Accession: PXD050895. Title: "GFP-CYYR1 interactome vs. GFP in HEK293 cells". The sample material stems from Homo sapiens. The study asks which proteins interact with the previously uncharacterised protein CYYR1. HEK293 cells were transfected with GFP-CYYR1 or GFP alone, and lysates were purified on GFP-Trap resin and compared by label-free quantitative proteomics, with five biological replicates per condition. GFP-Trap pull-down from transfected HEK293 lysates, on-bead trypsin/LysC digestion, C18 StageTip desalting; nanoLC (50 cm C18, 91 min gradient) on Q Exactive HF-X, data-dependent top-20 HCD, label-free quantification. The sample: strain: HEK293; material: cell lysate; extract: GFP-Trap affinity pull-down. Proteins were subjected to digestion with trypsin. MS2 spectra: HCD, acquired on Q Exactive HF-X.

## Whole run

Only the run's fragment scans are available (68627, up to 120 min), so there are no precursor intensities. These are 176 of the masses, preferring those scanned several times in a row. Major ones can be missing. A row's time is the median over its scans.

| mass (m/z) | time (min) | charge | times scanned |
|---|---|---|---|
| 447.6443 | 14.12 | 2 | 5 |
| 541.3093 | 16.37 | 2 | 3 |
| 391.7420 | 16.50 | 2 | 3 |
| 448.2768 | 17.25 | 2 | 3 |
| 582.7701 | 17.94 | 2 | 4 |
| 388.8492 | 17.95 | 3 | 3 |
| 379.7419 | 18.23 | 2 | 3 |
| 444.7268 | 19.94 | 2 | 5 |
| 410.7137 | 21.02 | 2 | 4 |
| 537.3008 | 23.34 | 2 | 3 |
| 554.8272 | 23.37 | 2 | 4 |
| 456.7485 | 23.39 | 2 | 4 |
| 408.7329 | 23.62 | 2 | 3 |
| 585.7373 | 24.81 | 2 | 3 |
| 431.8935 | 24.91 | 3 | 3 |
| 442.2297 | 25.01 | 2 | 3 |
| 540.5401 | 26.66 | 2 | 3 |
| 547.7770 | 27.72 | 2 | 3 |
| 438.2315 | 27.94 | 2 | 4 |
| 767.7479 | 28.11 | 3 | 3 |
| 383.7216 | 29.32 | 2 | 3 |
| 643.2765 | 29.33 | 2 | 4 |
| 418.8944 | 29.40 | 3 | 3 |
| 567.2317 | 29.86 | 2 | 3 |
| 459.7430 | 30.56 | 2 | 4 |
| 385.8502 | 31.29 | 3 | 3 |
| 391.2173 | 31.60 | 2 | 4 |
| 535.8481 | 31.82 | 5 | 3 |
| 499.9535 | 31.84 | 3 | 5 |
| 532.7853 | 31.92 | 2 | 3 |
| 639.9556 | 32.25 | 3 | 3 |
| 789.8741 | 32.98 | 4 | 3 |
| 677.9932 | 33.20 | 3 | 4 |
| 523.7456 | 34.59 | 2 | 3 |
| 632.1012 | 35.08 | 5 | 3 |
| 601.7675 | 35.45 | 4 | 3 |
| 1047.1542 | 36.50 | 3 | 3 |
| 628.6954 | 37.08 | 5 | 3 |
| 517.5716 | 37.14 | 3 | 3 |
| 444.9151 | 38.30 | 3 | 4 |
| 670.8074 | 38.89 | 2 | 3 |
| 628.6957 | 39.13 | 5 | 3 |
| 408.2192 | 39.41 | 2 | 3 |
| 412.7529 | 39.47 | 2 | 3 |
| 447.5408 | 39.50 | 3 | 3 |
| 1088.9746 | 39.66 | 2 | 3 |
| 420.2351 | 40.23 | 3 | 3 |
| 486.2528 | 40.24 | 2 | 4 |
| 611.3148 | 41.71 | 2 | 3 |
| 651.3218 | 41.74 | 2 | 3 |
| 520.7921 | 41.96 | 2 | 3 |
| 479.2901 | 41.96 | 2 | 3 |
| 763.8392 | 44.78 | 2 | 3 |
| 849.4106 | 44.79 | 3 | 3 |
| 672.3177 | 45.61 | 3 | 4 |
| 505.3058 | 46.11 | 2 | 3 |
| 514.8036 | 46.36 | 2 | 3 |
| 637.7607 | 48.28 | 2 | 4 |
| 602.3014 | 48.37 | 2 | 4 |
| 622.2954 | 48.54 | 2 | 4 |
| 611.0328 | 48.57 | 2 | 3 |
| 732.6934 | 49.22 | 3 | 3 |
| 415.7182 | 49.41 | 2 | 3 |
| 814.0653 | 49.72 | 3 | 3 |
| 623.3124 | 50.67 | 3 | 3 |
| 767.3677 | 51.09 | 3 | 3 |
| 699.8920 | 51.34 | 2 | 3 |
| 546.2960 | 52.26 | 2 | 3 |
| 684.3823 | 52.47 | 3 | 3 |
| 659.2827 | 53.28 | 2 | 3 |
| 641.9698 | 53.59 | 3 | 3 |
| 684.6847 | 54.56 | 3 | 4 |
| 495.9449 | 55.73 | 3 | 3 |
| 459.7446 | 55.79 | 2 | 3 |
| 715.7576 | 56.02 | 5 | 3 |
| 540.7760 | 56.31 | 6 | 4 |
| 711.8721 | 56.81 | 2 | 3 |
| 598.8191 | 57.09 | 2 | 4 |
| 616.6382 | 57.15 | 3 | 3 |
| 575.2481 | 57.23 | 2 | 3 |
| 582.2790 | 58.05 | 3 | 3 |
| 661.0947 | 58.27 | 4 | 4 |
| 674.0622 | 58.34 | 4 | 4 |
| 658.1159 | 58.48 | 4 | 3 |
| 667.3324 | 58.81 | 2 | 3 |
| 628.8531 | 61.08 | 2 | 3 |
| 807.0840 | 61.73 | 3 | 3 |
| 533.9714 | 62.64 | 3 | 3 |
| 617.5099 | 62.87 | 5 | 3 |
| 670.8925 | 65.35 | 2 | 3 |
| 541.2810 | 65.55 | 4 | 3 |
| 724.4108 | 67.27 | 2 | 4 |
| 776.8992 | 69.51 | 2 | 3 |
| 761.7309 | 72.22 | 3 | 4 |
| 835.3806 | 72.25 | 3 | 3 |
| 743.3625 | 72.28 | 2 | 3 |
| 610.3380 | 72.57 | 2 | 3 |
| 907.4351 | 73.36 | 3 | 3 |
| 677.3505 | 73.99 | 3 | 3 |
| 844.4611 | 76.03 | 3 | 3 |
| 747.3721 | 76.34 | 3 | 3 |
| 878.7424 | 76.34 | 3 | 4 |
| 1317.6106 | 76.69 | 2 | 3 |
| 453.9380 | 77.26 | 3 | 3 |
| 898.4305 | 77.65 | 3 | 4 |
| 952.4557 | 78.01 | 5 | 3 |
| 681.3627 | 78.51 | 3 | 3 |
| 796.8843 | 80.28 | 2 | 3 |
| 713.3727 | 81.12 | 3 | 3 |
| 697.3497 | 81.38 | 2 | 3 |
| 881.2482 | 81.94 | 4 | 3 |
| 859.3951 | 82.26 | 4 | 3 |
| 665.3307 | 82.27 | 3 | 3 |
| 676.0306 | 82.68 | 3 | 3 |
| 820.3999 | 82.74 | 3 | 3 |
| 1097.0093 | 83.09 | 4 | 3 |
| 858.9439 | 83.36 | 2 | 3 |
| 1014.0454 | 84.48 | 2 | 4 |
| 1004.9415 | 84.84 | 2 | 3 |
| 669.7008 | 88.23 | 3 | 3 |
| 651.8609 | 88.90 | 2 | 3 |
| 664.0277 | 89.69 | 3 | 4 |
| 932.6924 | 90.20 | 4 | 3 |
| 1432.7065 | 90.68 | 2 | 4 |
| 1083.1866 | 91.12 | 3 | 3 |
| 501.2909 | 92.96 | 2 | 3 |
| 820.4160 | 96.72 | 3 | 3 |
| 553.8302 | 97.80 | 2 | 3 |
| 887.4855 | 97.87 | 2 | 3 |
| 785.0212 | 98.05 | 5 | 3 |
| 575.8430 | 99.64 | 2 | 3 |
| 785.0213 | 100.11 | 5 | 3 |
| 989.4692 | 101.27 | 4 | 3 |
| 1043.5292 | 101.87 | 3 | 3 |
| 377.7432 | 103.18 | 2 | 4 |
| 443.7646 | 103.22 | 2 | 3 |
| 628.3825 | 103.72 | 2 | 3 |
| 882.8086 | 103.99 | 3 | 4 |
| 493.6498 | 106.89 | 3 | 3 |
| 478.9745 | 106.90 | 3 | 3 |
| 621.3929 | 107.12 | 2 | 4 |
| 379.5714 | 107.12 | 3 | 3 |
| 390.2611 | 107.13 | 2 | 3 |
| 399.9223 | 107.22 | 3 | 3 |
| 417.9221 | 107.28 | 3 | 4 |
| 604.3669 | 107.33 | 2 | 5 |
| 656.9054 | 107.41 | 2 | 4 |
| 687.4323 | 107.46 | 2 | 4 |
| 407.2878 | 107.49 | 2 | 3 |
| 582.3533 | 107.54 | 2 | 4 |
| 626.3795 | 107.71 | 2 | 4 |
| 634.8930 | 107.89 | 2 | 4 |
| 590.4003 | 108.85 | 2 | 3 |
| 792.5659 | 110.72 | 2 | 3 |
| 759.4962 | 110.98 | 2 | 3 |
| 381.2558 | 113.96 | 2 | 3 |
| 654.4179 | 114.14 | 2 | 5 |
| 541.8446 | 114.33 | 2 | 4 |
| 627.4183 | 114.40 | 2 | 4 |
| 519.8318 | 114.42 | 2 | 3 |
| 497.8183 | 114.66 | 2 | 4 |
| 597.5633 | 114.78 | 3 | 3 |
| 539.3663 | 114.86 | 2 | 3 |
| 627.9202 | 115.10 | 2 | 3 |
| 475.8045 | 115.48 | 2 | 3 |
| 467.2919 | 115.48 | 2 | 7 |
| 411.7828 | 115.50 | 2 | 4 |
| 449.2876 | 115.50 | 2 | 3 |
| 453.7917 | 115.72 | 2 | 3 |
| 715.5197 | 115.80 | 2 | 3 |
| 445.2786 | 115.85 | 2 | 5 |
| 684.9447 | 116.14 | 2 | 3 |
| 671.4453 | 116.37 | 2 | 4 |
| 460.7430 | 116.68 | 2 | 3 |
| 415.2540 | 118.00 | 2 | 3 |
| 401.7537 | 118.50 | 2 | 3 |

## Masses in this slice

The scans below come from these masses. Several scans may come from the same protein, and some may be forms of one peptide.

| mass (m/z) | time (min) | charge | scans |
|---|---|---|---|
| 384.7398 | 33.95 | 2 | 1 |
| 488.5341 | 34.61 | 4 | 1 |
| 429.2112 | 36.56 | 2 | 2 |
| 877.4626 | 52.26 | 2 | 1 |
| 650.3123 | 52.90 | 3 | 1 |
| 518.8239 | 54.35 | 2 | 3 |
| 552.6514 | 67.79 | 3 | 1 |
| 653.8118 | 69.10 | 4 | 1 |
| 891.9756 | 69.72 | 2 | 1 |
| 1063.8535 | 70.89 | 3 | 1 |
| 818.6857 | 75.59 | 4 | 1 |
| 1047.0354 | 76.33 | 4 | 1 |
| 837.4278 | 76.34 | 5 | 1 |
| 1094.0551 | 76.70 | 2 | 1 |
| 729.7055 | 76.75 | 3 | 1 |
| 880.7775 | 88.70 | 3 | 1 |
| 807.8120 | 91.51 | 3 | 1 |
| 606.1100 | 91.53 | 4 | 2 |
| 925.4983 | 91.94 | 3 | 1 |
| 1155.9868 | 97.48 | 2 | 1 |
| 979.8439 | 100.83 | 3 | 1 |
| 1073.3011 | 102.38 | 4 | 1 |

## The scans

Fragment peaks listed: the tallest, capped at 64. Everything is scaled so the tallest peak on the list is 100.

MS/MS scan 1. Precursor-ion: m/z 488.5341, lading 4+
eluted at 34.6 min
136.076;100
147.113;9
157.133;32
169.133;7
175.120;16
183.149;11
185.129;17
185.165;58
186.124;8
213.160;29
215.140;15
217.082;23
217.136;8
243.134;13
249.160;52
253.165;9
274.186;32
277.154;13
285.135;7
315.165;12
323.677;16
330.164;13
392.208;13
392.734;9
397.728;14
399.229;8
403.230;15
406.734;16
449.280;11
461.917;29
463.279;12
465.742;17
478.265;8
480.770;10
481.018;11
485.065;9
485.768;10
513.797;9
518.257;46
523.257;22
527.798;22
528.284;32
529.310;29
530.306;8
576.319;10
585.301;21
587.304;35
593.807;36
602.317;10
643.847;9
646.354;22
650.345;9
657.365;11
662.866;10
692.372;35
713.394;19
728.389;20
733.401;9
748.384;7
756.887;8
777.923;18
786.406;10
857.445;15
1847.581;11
Best candidate: ALVIVMGKEGVHGGTLNKK [90%]
Source protein: a variant or close relative of Profilin-2 (PFN2, P35080)
Peak labels:
y1	147.113
y13^2	662.866
y14^2	728.389
y15^2	777.923
b2	185.129
b13^2	646.354
a2	157.133

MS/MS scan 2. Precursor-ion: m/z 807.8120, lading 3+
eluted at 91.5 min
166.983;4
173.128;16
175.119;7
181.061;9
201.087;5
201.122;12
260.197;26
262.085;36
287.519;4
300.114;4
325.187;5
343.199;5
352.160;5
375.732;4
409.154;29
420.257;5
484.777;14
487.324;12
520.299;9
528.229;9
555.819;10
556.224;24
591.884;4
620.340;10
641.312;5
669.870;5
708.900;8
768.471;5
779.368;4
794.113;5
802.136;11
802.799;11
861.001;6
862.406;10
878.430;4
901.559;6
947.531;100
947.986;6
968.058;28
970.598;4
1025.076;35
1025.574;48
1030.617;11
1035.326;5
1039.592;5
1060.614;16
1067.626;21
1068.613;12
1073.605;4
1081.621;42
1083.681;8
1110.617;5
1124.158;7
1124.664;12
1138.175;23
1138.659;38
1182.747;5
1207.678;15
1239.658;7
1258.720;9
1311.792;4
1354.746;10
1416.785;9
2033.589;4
Best candidate: RQVLLSAAEAAEVILRVDNIIK [99%]
Source protein: T-complex protein 1 subunit beta (CCT2, P78371)
Peak labels:
y2	260.197
y4	487.324
y8	970.598
y9	1083.681
y10	1182.747
y10^2	591.884
y11	1311.792
b7	768.471
b8^2	420.257
b9^2	484.777
b10	1039.592
b10^2	520.299
b11	1110.617
b11^2	555.819
b12	1239.658
b12^2	620.340
b13^2	669.870
b16^2	861.001
b18^2	968.058
b19^2	1025.076
b20^2	1081.621
b21^2	1138.175
y20-NH3^2	1060.614
y21-H2O^2	1124.158
y21-NH3^2	1124.664
b7-H2O^2	375.732
precursor-NH3^3	802.136
int(LSAA)	343.199
b19^2+i	1025.574
Likely interfering peptide: NM(+15.99)FFIPSGLAVFTR/2 at m/z 808.42, with y1 175.119, b2 262.085, b3 409.154, b4 556.224, y9 947.531, y11 1207.678, y12 1354.746

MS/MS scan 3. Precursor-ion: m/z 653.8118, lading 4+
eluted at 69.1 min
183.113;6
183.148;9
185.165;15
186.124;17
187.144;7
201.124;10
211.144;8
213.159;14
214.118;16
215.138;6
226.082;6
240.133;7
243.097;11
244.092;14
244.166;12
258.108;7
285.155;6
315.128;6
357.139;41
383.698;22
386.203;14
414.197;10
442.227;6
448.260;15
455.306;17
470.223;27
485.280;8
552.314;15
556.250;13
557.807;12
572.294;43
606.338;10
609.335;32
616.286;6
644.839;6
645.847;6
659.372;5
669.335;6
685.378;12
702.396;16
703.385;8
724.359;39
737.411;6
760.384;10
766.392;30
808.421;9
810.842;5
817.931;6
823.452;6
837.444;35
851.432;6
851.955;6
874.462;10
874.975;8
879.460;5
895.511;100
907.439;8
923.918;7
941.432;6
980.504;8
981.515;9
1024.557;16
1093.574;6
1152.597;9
Best candidate: GGFHEDQWEKEFEKVPLFM(+15.99)SR [60%]
Source protein: Tetratricopeptide repeat protein 4 (TTC4, O95801), if the peptide is right
Peak labels:
y4	556.250
y5	669.335
y6	766.392
y6^2	383.698
b15^2	923.918
b15^3	616.286

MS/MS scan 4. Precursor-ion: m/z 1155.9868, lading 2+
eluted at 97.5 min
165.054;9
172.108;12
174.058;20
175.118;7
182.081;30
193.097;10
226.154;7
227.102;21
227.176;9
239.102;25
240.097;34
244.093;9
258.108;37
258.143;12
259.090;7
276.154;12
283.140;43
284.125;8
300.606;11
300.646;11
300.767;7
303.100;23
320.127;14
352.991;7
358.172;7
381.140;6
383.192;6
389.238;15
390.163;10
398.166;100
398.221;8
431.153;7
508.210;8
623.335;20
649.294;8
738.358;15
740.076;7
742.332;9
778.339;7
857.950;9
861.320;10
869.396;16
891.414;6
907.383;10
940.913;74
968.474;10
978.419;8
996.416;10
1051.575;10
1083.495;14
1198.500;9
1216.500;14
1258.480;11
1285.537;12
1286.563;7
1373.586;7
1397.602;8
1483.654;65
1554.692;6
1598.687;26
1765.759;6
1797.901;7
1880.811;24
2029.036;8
Best candidate: (+42.01)-MEQPGQDPTSDDVMDSFLEK [99%]
Source protein: Tetratricopeptide repeat protein 4 (TTC4, O95801)
Peak labels:
y2	276.154
y3	389.238
y5	623.335
y6	738.358
y7	869.396
y8	968.474
y9	1083.495
y11	1285.537
y13	1483.654
y13^2	742.332
y14	1598.687
y17	1880.811
y17^2	940.913
b1	174.058
b2	303.100
b3	431.153
y2-H2O	258.143
y16-H2O	1765.759
y18-NH3^2	996.416
int(QPG)	283.140
int(PGQD)	398.166

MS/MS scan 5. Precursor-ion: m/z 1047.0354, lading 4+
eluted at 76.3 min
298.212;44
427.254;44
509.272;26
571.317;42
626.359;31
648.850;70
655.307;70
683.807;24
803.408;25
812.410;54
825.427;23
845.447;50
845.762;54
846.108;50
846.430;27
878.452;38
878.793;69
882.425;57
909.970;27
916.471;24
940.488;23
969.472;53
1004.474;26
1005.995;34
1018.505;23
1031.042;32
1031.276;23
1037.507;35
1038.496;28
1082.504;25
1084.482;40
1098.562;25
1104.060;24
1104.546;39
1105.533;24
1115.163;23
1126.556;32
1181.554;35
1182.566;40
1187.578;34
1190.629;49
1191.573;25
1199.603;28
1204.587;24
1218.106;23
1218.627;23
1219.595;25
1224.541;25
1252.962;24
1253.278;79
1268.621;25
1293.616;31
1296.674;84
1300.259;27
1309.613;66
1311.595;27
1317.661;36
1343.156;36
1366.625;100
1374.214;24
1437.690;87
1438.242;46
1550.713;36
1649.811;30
Best candidate: LLAEPVPGIKAEPDESNARYFHVVIAGPQDSPFEGGTFK isolated at M+2 [85%]; or LLAEPVPGIKAEPDESN(+0.98)ARYFHVVIAGPQDSPFEGGTFK isolated at M+1 [5%]
Source protein: Ubiquitin-conjugating enzyme E2 N (UBE2N, P61088)
Peak labels for the first candidate:
y5	509.272
y8	882.425
y9	969.472
y10	1084.482
y12	1309.613
y12^2	655.307
y13	1366.625
y13^2	683.807
y14	1437.690
y16	1649.811
y16^2	825.427
y20^2	1098.562
y23^3	846.430
y33^3	1187.578
y35^3	1252.962
b3	298.212
b4	427.254
b18^2	916.471
b22^2	1218.106
b22^3	812.410
b23^3	845.447
b24^3	878.452
b24^3+i	878.793

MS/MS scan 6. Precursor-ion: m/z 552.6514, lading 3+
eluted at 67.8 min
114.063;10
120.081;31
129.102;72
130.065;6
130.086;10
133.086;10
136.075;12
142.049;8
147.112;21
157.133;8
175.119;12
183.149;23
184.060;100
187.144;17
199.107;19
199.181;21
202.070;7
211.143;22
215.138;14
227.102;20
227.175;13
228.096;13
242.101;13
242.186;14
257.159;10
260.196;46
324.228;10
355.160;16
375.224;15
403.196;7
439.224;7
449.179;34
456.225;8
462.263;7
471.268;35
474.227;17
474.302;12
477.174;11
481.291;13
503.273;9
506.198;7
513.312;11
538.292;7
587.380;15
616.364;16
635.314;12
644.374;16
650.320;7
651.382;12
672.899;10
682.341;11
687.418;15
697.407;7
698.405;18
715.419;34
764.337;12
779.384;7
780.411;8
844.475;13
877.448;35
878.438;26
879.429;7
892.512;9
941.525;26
Best candidate: KLPTFGAPEQLVDLK [99%]
Source protein: E3 ubiquitin/ISG15 ligase TRIM25 (TRIM25, Q14258)
Peak labels:
y1	147.112
y2	260.196
y3	375.224
y5	587.380
y7	844.475
y8^2	471.268
b2	242.186
b6	644.374
b7	715.419
y1-H2O	129.102
y1-NH3	130.086
y6-NH3	698.405
y8-H2O^2	462.263
b7-H2O	697.407
a7	687.418
int(PEQ)	355.160
int(PTFG)	403.196
int(PEQLVD)	682.341
F immonium	120.081

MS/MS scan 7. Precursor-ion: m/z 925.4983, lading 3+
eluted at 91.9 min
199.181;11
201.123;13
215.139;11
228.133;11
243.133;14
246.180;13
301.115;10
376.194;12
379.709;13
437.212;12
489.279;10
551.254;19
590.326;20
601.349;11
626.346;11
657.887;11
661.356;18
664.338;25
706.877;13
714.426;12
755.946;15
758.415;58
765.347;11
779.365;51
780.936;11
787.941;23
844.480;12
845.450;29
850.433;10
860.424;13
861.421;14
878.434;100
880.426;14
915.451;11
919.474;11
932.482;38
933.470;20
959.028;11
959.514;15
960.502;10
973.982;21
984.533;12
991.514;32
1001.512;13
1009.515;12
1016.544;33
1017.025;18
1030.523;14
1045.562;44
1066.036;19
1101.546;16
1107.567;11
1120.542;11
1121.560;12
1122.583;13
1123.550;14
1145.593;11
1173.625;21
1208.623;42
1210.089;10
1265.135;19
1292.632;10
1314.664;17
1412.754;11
Best candidate: AGADEERAETARLTSFIGAIAIGDLVK [90%]
Source protein: T-complex protein 1 subunit beta (CCT2, P78371)
Peak labels:
y2	246.180
b11^2	551.254
b19^2	973.982
b20^2	1030.523
b21^2	1066.036
b22^2	1122.583
b24^2	1208.623
b25^2	1265.135
b26^2	1314.664
precursor-H2O^3	919.474

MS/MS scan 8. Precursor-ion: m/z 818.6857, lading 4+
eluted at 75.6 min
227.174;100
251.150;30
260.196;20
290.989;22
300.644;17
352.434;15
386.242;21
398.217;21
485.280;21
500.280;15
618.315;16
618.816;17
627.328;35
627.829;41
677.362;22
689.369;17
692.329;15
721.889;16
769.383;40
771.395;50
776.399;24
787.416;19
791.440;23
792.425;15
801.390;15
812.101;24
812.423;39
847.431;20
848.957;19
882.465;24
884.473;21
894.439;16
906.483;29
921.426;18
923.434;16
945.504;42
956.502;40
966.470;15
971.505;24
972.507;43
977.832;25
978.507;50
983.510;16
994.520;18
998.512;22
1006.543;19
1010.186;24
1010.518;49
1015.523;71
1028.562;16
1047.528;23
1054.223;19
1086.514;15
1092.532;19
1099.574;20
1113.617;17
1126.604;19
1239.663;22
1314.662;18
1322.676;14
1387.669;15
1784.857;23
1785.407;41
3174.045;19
Best candidate: ILLSSGRDASLM(+15.99)VTN(+0.98)DGATILKNIGVDNPAAK [55%]; or ILLSSGRDASLM(+15.99)VTNDGATILKNIGVDNPAAK isolated at M+1 [30%]
Source protein: T-complex protein 1 subunit beta (CCT2, P78371)
Peak labels for the first candidate:
y4	386.242
y5	500.280
y8	771.395
y9	884.473
y10	998.512
y11	1126.604
y14^3	485.280
y16^2	791.440
y17^2	848.957
y18^2	906.483
y20^2	1006.543
b2	227.174
b11	1113.617
b10-NH3	983.510
b14-H2O^2	721.889

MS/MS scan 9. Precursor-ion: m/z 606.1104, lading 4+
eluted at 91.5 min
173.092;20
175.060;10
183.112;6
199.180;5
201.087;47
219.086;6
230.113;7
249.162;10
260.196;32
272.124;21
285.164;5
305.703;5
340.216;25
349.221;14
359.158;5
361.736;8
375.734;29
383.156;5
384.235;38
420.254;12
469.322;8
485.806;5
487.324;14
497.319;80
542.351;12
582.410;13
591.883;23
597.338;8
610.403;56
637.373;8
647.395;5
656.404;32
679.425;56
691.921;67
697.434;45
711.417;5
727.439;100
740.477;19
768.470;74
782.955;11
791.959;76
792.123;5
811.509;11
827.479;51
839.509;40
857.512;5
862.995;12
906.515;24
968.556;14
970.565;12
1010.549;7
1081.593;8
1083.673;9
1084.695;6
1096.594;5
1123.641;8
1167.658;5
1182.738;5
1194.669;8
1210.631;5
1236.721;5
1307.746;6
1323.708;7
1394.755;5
The same neutral mass as scan 2, in a different charge state and at about the same time. Recurring here: that scan's b7, b8^2, y2, y4, y9 and y10^2.
Best candidate: RQVLLSAAEAAEVILRVDNIIK [99%]
Source protein: T-complex protein 1 subunit beta (CCT2, P78371)
Peak labels:
y2	260.196
y4	487.324
y7	857.512
y8^2	485.806
y9	1083.673
y9^2	542.351
y10^2	591.883
y11^2	656.404
y12^2	691.921
y13^2	727.439
y14^2	791.959
y15^2	827.479
y16^2	862.995
y17^2	906.515
b2	285.164
b3	384.235
b4	497.319
b4^2	249.162
b5	610.403
b5^2	305.703
b6	697.434
b6^2	349.221
b7	768.470
b8	839.509
b8^2	420.254
b9	968.556
b15^2	782.955
y11-H2O^2	647.395
b6-H2O	679.425
b6-H2O^2	340.216
b7-H2O^2	375.734
a4	469.322
a5	582.410
a7	740.477
a8	811.509
int(AE-CO)	173.092
int(AE)	201.087
int(SAA)	230.113
int(AAE)	272.124
int(SAAE)	359.158

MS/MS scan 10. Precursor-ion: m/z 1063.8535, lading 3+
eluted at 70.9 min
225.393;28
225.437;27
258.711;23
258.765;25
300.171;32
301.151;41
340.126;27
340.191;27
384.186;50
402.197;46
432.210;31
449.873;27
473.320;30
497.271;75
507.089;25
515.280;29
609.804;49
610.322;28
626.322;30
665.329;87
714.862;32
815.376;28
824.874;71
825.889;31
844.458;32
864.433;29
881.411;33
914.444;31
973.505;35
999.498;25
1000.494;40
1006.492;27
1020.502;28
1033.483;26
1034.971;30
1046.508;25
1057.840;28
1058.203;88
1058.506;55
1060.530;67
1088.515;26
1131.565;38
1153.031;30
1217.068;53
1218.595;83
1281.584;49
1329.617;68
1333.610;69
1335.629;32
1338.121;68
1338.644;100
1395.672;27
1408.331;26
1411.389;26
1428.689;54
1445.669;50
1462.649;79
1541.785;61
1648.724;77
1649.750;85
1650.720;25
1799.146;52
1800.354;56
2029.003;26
Best candidate: TAQTILEKEAEDVIWEDSASENQEGLRK [99%]
Source protein: Ribonuclease H2 subunit A (RNASEH2A, O75792)
Peak labels:
y4	473.320
y7	844.458
y8	973.505
y9	1060.530
y10	1131.565
y11	1218.595
y11^2	609.804
y12	1333.610
y13	1462.649
y14	1648.724
y14^2	824.874
y15^2	881.411
y19^2	1088.515
y20^2	1153.031
y21^2	1217.068
y22^2	1281.584
y23^2	1338.121
y26^3	1006.492
b3	301.151
b4	402.197
b5	515.280
b12^2	665.329
b13	1428.689
b13^2	714.862
b14	1541.785
b15^2	864.433
y13-NH3	1445.669
y23-NH3^2	1329.617
b4-H2O	384.186
b5-H2O	497.271
precursor-H2O^3	1057.840
int(IW)	300.171

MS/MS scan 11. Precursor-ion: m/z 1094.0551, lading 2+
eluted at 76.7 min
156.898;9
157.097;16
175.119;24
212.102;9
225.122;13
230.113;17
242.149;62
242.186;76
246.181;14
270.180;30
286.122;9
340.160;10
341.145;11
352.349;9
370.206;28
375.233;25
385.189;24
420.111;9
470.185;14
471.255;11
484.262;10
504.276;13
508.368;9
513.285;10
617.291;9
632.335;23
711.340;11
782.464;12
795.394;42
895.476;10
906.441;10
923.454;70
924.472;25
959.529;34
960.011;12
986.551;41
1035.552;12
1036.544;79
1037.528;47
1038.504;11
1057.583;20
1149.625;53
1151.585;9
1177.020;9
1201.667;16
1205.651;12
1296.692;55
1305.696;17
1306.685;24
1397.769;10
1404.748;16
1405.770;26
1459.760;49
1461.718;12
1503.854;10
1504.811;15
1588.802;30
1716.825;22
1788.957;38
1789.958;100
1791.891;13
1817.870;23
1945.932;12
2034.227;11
Best candidate: LQQTQEYFIIQYQESLR [99%]
Source protein: Signal transducer and activator of transcription 5B (STAT5B, P51692) (or a close relative)
Peak labels:
y1	175.119
y3	375.233
y4	504.276
y5	632.335
y6	795.394
y7	923.454
y8	1036.544
y9	1149.625
y10	1296.692
y11	1459.760
y12	1588.802
y14	1817.870
y15	1945.932
y16^2	1037.528
b2	242.149
b3	370.206
b4	471.255
b8	1038.504
b9	1151.585
y7-NH3	906.441
b2-NH3	225.122
b6-NH3	711.340
int(QT-H2O)	212.102
int(QT)	230.113

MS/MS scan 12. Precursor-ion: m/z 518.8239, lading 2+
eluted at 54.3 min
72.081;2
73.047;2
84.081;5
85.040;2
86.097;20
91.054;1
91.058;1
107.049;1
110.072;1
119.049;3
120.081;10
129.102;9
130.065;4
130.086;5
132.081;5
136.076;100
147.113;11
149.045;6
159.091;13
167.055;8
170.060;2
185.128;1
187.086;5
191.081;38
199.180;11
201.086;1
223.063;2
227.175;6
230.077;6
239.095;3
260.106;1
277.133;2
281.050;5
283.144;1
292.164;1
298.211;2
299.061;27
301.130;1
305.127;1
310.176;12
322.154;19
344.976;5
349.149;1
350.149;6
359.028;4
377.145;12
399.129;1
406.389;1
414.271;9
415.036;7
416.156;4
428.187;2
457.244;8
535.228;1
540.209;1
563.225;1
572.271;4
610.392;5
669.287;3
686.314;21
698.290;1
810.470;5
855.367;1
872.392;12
Best candidate: LLAEPVPGIK [99%]
Source protein: Ubiquitin-conjugating enzyme E2 N (UBE2N, P61088) (or a close relative)
Peak labels:
y1	147.113
y4	414.271
y6	610.392
y8	810.470
b2	227.175
b3	298.211
y1-H2O	129.102
y1-NH3	130.086
a2	199.180
V immonium	72.081
K-NH3 immonium	84.081
L/I immonium	86.097
Likely interfering peptide: YWNDFYK/2 at m/z 518.23, with y2 310.176, b2 350.149, y3 457.244, y4 572.271, y5 686.314, y6 872.392

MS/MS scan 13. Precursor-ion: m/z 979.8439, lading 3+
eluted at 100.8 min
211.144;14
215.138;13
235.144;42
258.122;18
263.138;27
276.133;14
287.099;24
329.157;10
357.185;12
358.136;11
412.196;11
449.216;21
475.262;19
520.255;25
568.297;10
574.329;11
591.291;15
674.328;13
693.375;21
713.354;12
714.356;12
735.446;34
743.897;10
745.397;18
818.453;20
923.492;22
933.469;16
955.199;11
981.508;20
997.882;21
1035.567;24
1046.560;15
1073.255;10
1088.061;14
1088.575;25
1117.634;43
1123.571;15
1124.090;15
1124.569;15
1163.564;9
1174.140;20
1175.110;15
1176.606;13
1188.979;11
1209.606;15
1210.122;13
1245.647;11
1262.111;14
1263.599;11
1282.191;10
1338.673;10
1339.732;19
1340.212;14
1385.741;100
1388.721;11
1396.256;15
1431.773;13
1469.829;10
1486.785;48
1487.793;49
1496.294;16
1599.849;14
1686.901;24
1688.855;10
Best candidate: YVWAATAGGVFQSITPIEIDMIVGKDR [99%]
Source protein: Profilin-2 (PFN2, P35080)
Peak labels:
y4	475.262
y5	574.329
y7	818.453
y8	933.469
y9	1046.560
y12	1385.741
y12^2	693.375
y13	1486.785
y13^2	743.897
y14	1599.849
y15	1686.901
y17^2	981.508
y20^2	1088.061
b2	263.138
b3	449.216
b4	520.255
b5	591.291
b11	1123.571
b6-H2O	674.328
a2	235.144
int(PI)	211.144
int(IT)	215.138
int(WA)	258.122
int(FQ)	276.133
int(WAA)	329.157
int(PIEID)	568.297
b11+i	1124.569
y13+i	1487.793

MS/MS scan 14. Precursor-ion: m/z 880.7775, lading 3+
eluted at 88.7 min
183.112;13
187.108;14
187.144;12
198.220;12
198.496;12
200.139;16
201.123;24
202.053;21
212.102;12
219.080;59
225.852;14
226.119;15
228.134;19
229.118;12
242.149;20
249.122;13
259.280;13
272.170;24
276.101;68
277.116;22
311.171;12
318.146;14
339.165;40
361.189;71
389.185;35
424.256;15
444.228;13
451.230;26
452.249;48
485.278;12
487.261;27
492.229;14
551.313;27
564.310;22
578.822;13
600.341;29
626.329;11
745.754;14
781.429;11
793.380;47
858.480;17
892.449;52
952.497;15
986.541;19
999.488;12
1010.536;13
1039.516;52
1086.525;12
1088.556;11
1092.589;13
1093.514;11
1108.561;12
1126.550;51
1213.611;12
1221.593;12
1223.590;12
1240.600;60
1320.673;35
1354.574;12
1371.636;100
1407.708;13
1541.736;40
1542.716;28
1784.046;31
Best candidate: no peptide assigned

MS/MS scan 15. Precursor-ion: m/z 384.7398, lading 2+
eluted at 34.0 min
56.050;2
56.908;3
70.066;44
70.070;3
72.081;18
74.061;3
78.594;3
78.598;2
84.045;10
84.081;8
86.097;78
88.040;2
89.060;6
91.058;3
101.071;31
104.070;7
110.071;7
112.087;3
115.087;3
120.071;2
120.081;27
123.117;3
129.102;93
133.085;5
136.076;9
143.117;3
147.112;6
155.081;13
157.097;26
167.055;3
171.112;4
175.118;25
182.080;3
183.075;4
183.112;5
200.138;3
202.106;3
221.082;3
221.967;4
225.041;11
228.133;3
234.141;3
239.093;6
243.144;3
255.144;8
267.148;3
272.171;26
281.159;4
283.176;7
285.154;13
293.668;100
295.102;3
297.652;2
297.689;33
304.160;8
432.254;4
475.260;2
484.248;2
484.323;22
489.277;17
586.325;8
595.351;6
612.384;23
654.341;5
Best candidate: GVQVLPR [80%]
Source protein: Gephyrin (GPHN, Q9NQX3), if the peptide is right
Peak labels:
y1	175.118
y2	272.171
y4	484.323
y5	612.384
b2	157.097
b3	285.154
y2-NH3	255.144
y5-NH3	595.351
b3-H2O	267.148
a2	129.102
int(VQ-CO)	200.138
int(VQ)	228.133
P immonium	70.066
V immonium	72.081
Q-NH3 immonium	84.045
L/I immonium	86.097
Q immonium	101.071
R-NH3 immonium	112.087

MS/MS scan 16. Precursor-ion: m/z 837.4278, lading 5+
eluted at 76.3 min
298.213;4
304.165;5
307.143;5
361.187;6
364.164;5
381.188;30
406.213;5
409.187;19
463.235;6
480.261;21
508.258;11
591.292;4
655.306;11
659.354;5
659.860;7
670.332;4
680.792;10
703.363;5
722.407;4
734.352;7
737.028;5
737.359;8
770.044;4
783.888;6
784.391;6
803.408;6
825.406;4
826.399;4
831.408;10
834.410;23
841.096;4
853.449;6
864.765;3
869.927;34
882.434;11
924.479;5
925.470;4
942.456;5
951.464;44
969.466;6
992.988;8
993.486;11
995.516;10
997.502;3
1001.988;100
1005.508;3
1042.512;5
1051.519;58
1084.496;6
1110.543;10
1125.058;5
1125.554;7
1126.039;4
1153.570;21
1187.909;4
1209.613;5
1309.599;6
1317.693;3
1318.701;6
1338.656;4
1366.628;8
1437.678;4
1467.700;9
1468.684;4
Best candidate: LLAEPVPGIKAEPDESNARYFHVVIAGPQDSPFEGGTFK [60%]
Source protein: Ubiquitin-conjugating enzyme E2 N (UBE2N, P61088), if the peptide is right
Peak labels:
y8	882.434
y9	969.466
y10	1084.496
y12	1309.599
y12^2	655.306
y13	1366.628
y14	1437.678
y16^2	825.406
b3	298.213
y9-H2O	951.464
b22-NH3^2	1209.613
Likely interfering peptide: GFGFVTYATVEEVDAAMNARPHK/3 at m/z 837.41, with b4 409.187, b5 508.258, y6 722.407, y7 853.449, y8 924.479, y9 995.516, y10 1110.543, y12 1338.656, y13 1467.700

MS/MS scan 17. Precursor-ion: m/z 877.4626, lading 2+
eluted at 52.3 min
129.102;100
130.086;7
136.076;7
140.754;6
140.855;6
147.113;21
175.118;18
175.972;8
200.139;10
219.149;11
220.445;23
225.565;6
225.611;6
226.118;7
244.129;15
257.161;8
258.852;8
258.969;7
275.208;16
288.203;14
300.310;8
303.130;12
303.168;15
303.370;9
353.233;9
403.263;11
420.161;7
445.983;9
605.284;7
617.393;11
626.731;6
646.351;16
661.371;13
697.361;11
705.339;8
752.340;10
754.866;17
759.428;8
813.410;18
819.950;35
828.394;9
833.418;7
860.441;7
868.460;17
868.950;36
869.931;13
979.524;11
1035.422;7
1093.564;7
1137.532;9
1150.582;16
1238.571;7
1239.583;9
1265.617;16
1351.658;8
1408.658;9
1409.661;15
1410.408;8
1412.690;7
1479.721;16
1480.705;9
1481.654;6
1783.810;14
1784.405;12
Best candidate: DREGFFTNGLTLGAKK [99%]
Source protein: Profilin-2 (PFN2, P35080)
Peak labels:
y1	147.113
y2	275.208
y4	403.263
y6	617.393
y15^2	819.950
b6	752.340
b10	1137.532
b11	1238.571
b12	1351.658
b14	1479.721
y1-H2O	129.102
y1-NH3	130.086
precursor-H2O^2	868.460
precursor-NH3^2	868.950
int(GAK)	257.161
b11+i	1239.583
Likely interfering peptide: VFDKDGNGYISAAELR/2 at m/z 877.94, with y1 175.118, y2 288.203, y6 646.351, y9 979.524, y10 1093.564, y11 1150.582, y12 1265.617

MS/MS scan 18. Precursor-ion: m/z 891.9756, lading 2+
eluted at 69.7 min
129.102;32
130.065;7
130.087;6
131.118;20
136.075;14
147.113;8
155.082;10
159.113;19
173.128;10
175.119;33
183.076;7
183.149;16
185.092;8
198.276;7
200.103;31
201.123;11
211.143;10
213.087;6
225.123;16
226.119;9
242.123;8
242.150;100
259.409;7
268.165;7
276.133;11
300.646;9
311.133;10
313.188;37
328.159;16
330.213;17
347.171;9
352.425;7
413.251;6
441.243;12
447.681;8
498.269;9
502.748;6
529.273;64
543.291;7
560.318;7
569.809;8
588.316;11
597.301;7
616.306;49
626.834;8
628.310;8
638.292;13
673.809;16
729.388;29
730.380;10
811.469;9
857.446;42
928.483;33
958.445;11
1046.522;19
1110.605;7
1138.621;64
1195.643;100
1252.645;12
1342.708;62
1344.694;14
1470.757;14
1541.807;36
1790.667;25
Best candidate: IQAQFGPLAQLSPQER [99%]
Source protein: Signal transducer and activator of transcription 5B (STAT5B, P51692)
Peak labels:
y1	175.119
y4	529.273
y5	616.306
y6	729.388
y7	857.446
y8	928.483
y10	1138.621
y10^2	569.809
y11	1195.643
y12	1342.708
y13	1470.757
y14	1541.807
b2	242.150
b3	313.188
b4	441.243
b5	588.316
b2-NH3	225.123
b6-NH3	628.310
a4	413.251
a5	560.318
int(GP)	155.082
int(LS-CO)	173.128
int(PL-CO)	183.149
int(SP)	185.092
int(QA)	200.103
int(LS)	201.123
int(PL)	211.143
int(PQ)	226.119
int(GPL)	268.165
int(QF)	276.133
int(QAQ)	328.159
int(AQF)	347.171

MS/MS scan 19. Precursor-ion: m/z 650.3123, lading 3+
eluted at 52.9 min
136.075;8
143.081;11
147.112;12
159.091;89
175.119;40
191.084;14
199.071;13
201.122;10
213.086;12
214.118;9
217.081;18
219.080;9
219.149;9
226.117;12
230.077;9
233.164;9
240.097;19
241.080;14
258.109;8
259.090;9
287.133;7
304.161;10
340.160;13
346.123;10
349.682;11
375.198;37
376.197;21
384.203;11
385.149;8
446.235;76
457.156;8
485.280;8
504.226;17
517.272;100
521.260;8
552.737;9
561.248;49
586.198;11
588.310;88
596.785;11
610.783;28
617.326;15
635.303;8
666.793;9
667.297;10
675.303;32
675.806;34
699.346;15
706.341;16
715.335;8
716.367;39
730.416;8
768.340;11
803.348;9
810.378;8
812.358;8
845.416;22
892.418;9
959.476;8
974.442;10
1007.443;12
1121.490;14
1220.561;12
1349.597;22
Best candidate: M(+15.99)ALNHPYFNDLDNQIK [90%]
Source protein: Cyclin-dependent kinase 1 (CDK1, P06493)
Peak labels:
y1	147.112
y5	617.326
y6	730.416
y8	959.476
y10^2	635.303
b2	219.080
b11^2	666.793
y4-NH3	485.280
a2	191.084
Y immonium	136.075
b11^2+i	667.297
Likely interfering peptide: VFHHNAWDNVEWSEEQAAAAER/4 at m/z 649.79, with y1 175.119, y2 304.161, y3 375.198, b3 384.203, y4 446.235, y5 517.272, b4 521.260, y6 588.310, b6 706.341, y7 716.367, b7 892.418, b8 1007.443, b9 1121.490, b10 1220.561, b11 1349.597

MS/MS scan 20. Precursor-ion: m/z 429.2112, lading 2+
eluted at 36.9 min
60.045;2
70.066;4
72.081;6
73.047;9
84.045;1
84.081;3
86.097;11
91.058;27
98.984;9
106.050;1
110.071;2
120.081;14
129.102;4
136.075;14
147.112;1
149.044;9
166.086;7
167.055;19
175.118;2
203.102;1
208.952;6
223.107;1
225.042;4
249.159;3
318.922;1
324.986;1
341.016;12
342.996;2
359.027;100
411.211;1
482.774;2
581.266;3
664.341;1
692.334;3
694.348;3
Best candidate: YLRDSGF [99%]
Source protein: Profilin-2 (PFN2, P35080)
Peak labels:
y1	166.086
y2	223.107
y5	581.266
y6	694.348
b6	692.334
a2	249.159
a6	664.341
S immonium	60.045
L/I immonium	86.097
F immonium	120.081
Y immonium	136.075

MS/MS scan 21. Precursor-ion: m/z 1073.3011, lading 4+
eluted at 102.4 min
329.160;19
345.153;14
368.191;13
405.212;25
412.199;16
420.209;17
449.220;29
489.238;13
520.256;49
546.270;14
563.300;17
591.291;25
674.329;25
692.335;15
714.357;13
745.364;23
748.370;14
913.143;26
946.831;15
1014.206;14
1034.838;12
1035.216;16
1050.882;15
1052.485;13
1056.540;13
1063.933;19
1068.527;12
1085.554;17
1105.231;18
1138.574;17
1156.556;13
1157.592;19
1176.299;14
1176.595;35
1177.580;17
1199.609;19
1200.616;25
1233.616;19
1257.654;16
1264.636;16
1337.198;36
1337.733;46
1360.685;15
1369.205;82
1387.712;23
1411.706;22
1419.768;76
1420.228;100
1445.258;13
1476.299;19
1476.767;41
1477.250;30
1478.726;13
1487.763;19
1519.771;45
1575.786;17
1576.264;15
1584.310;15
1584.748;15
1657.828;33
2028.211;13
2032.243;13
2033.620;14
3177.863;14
Best candidate: YVWAATAGGVFQ(+0.98)SITPIEIDM(+15.99)IVGKDREGFFTNGLTLGAK [45%]; or YVWAATAGGVFQSITPIEIDM(+15.99)IVGKDREGFFTNGLTLGAK isolated at M+1 [25%]; or YVWAATAGGVFQSITPIEIDM(+15.99)IVGKDREGFFTN(+0.98)GLTLGAK [10%]
Source protein: Profilin-2 (PFN2, P35080), if the peptide is right
Peak labels for the first candidate:
y20^2	1085.554
y22^2	1199.609
y25^2	1369.205
y25^3	913.143
y26^3	946.831
y27^2	1476.299
y28^2	1519.771
y29^2	1584.310
y29^3	1056.540
y30^2	1657.828
y31^3	1138.574
y32^3	1157.592
y33^3	1176.595
y36^3	1257.654
b3	449.220
b4	520.256
b5	591.291
b6	692.335
y25-CH4SO^2	1337.198
y25-NH3^2	1360.685
y29-NH3^2	1575.786
b6-H2O	674.329
b7-H2O	745.364
int(WAA)	329.160
int(IDM(+15.99)I)	489.238

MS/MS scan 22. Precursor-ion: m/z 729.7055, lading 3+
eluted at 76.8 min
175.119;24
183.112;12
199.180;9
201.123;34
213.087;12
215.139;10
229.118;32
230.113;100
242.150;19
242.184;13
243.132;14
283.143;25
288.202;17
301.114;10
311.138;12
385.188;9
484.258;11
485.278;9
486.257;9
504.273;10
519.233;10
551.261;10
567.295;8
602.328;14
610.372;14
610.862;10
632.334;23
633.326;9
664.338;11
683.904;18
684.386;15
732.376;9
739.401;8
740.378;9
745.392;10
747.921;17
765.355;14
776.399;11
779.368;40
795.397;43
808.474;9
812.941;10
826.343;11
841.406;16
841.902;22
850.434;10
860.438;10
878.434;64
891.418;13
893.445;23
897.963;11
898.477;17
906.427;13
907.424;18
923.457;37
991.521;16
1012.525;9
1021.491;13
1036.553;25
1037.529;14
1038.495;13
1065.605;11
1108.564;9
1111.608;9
Same neutral mass as scan 11, in a different charge state and at about the same time. The peaks in common include that scan's b8, y1, y4, y5, y6, y7, y8 and y16^2.
Best candidate: LQQTQEYFIIQYQESLR [99%]
Source protein: Signal transducer and activator of transcription 5B (STAT5B, P51692) (or a close relative)
Peak labels:
y1	175.119
y2	288.202
y4	504.273
y5	632.334
y6	795.397
y7	923.457
y8	1036.553
y16^2	1037.529
b2	242.150
b7	891.418
b8	1038.495
y7-NH3	906.427

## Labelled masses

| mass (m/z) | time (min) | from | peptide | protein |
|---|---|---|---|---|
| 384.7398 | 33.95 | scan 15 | GVQVLPR (uncertain) | GPHN, if the peptide is right |
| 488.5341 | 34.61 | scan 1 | ALVIVMGKEGVHGGTLNKK | a variant or close relative of PFN2 |
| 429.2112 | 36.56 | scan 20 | YLRDSGF | PFN2 |
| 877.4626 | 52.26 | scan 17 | DREGFFTNGLTLGAKK | PFN2 |
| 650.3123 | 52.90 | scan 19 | M(+15.99)ALNHPYFNDLDNQIK | CDK1 |
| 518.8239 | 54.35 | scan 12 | LLAEPVPGIK | UBE2N (or a close relative) |
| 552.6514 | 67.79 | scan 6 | KLPTFGAPEQLVDLK | TRIM25 |
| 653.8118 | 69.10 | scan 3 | GGFHEDQWEKEFEKVPLFM(+15.99)SR (uncertain) | TTC4, if the peptide is right |
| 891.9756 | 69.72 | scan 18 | IQAQFGPLAQLSPQER | STAT5B |
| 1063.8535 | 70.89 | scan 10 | TAQTILEKEAEDVIWEDSASENQEGLRK | RNASEH2A |
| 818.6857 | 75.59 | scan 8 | ILLSSGRDASLM(+15.99)VTN(+0.98)DGATILKNIGVDNPAAK (uncertain) | CCT2 |
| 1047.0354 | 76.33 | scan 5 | LLAEPVPGIKAEPDESNARYFHVVIAGPQDSPFEGGTFK isolated at M+2 | UBE2N |
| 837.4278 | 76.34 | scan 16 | LLAEPVPGIKAEPDESNARYFHVVIAGPQDSPFEGGTFK (uncertain) | UBE2N, if the peptide is right |
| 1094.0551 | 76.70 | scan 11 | LQQTQEYFIIQYQESLR | STAT5B (or a close relative) |
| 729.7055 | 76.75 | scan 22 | LQQTQEYFIIQYQESLR | STAT5B (or a close relative) |
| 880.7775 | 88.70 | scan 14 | unknown | - |
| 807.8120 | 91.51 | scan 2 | RQVLLSAAEAAEVILRVDNIIK | CCT2 |
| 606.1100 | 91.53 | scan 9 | RQVLLSAAEAAEVILRVDNIIK | CCT2 |
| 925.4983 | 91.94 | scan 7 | AGADEERAETARLTSFIGAIAIGDLVK | CCT2 |
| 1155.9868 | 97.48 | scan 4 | (+42.01)-MEQPGQDPTSDDVMDSFLEK | TTC4 |
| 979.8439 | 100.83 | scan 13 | YVWAATAGGVFQSITPIEIDMIVGKDR | PFN2 |
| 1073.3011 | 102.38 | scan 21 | YVWAATAGGVFQ(+0.98)SITPIEIDM(+15.99)IVGKDREGFFTNGLTLGAK (only a guess) | PFN2, if the peptide is right |

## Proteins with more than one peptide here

- Scans 1, 13, 17 and 20: 4 peptides of Profilin-2 (PFN2, P35080) or of its close relatives. Scan 21 may belong here too.
- Scans 2, 7, 8 and 9: 3 peptides of T-complex protein 1 subunit beta (CCT2, P78371). These scans cover residues 14-40, 51-82 and 501-522 of its 535 residues.
- Scans 5 and 12: 2 peptides of Ubiquitin-conjugating enzyme E2 N (UBE2N, P61088). These scans cover residues 15-53 of its 152 residues. 1 of the peptides could also come from a close relative. Scan 16 may belong here too.
- Scans 11, 18 and 22: 2 peptides of Signal transducer and activator of transcription 5B (STAT5B, P51692). These scans cover residues 165-197 of its 787 residues. 1 of the peptides could also come from a close relative.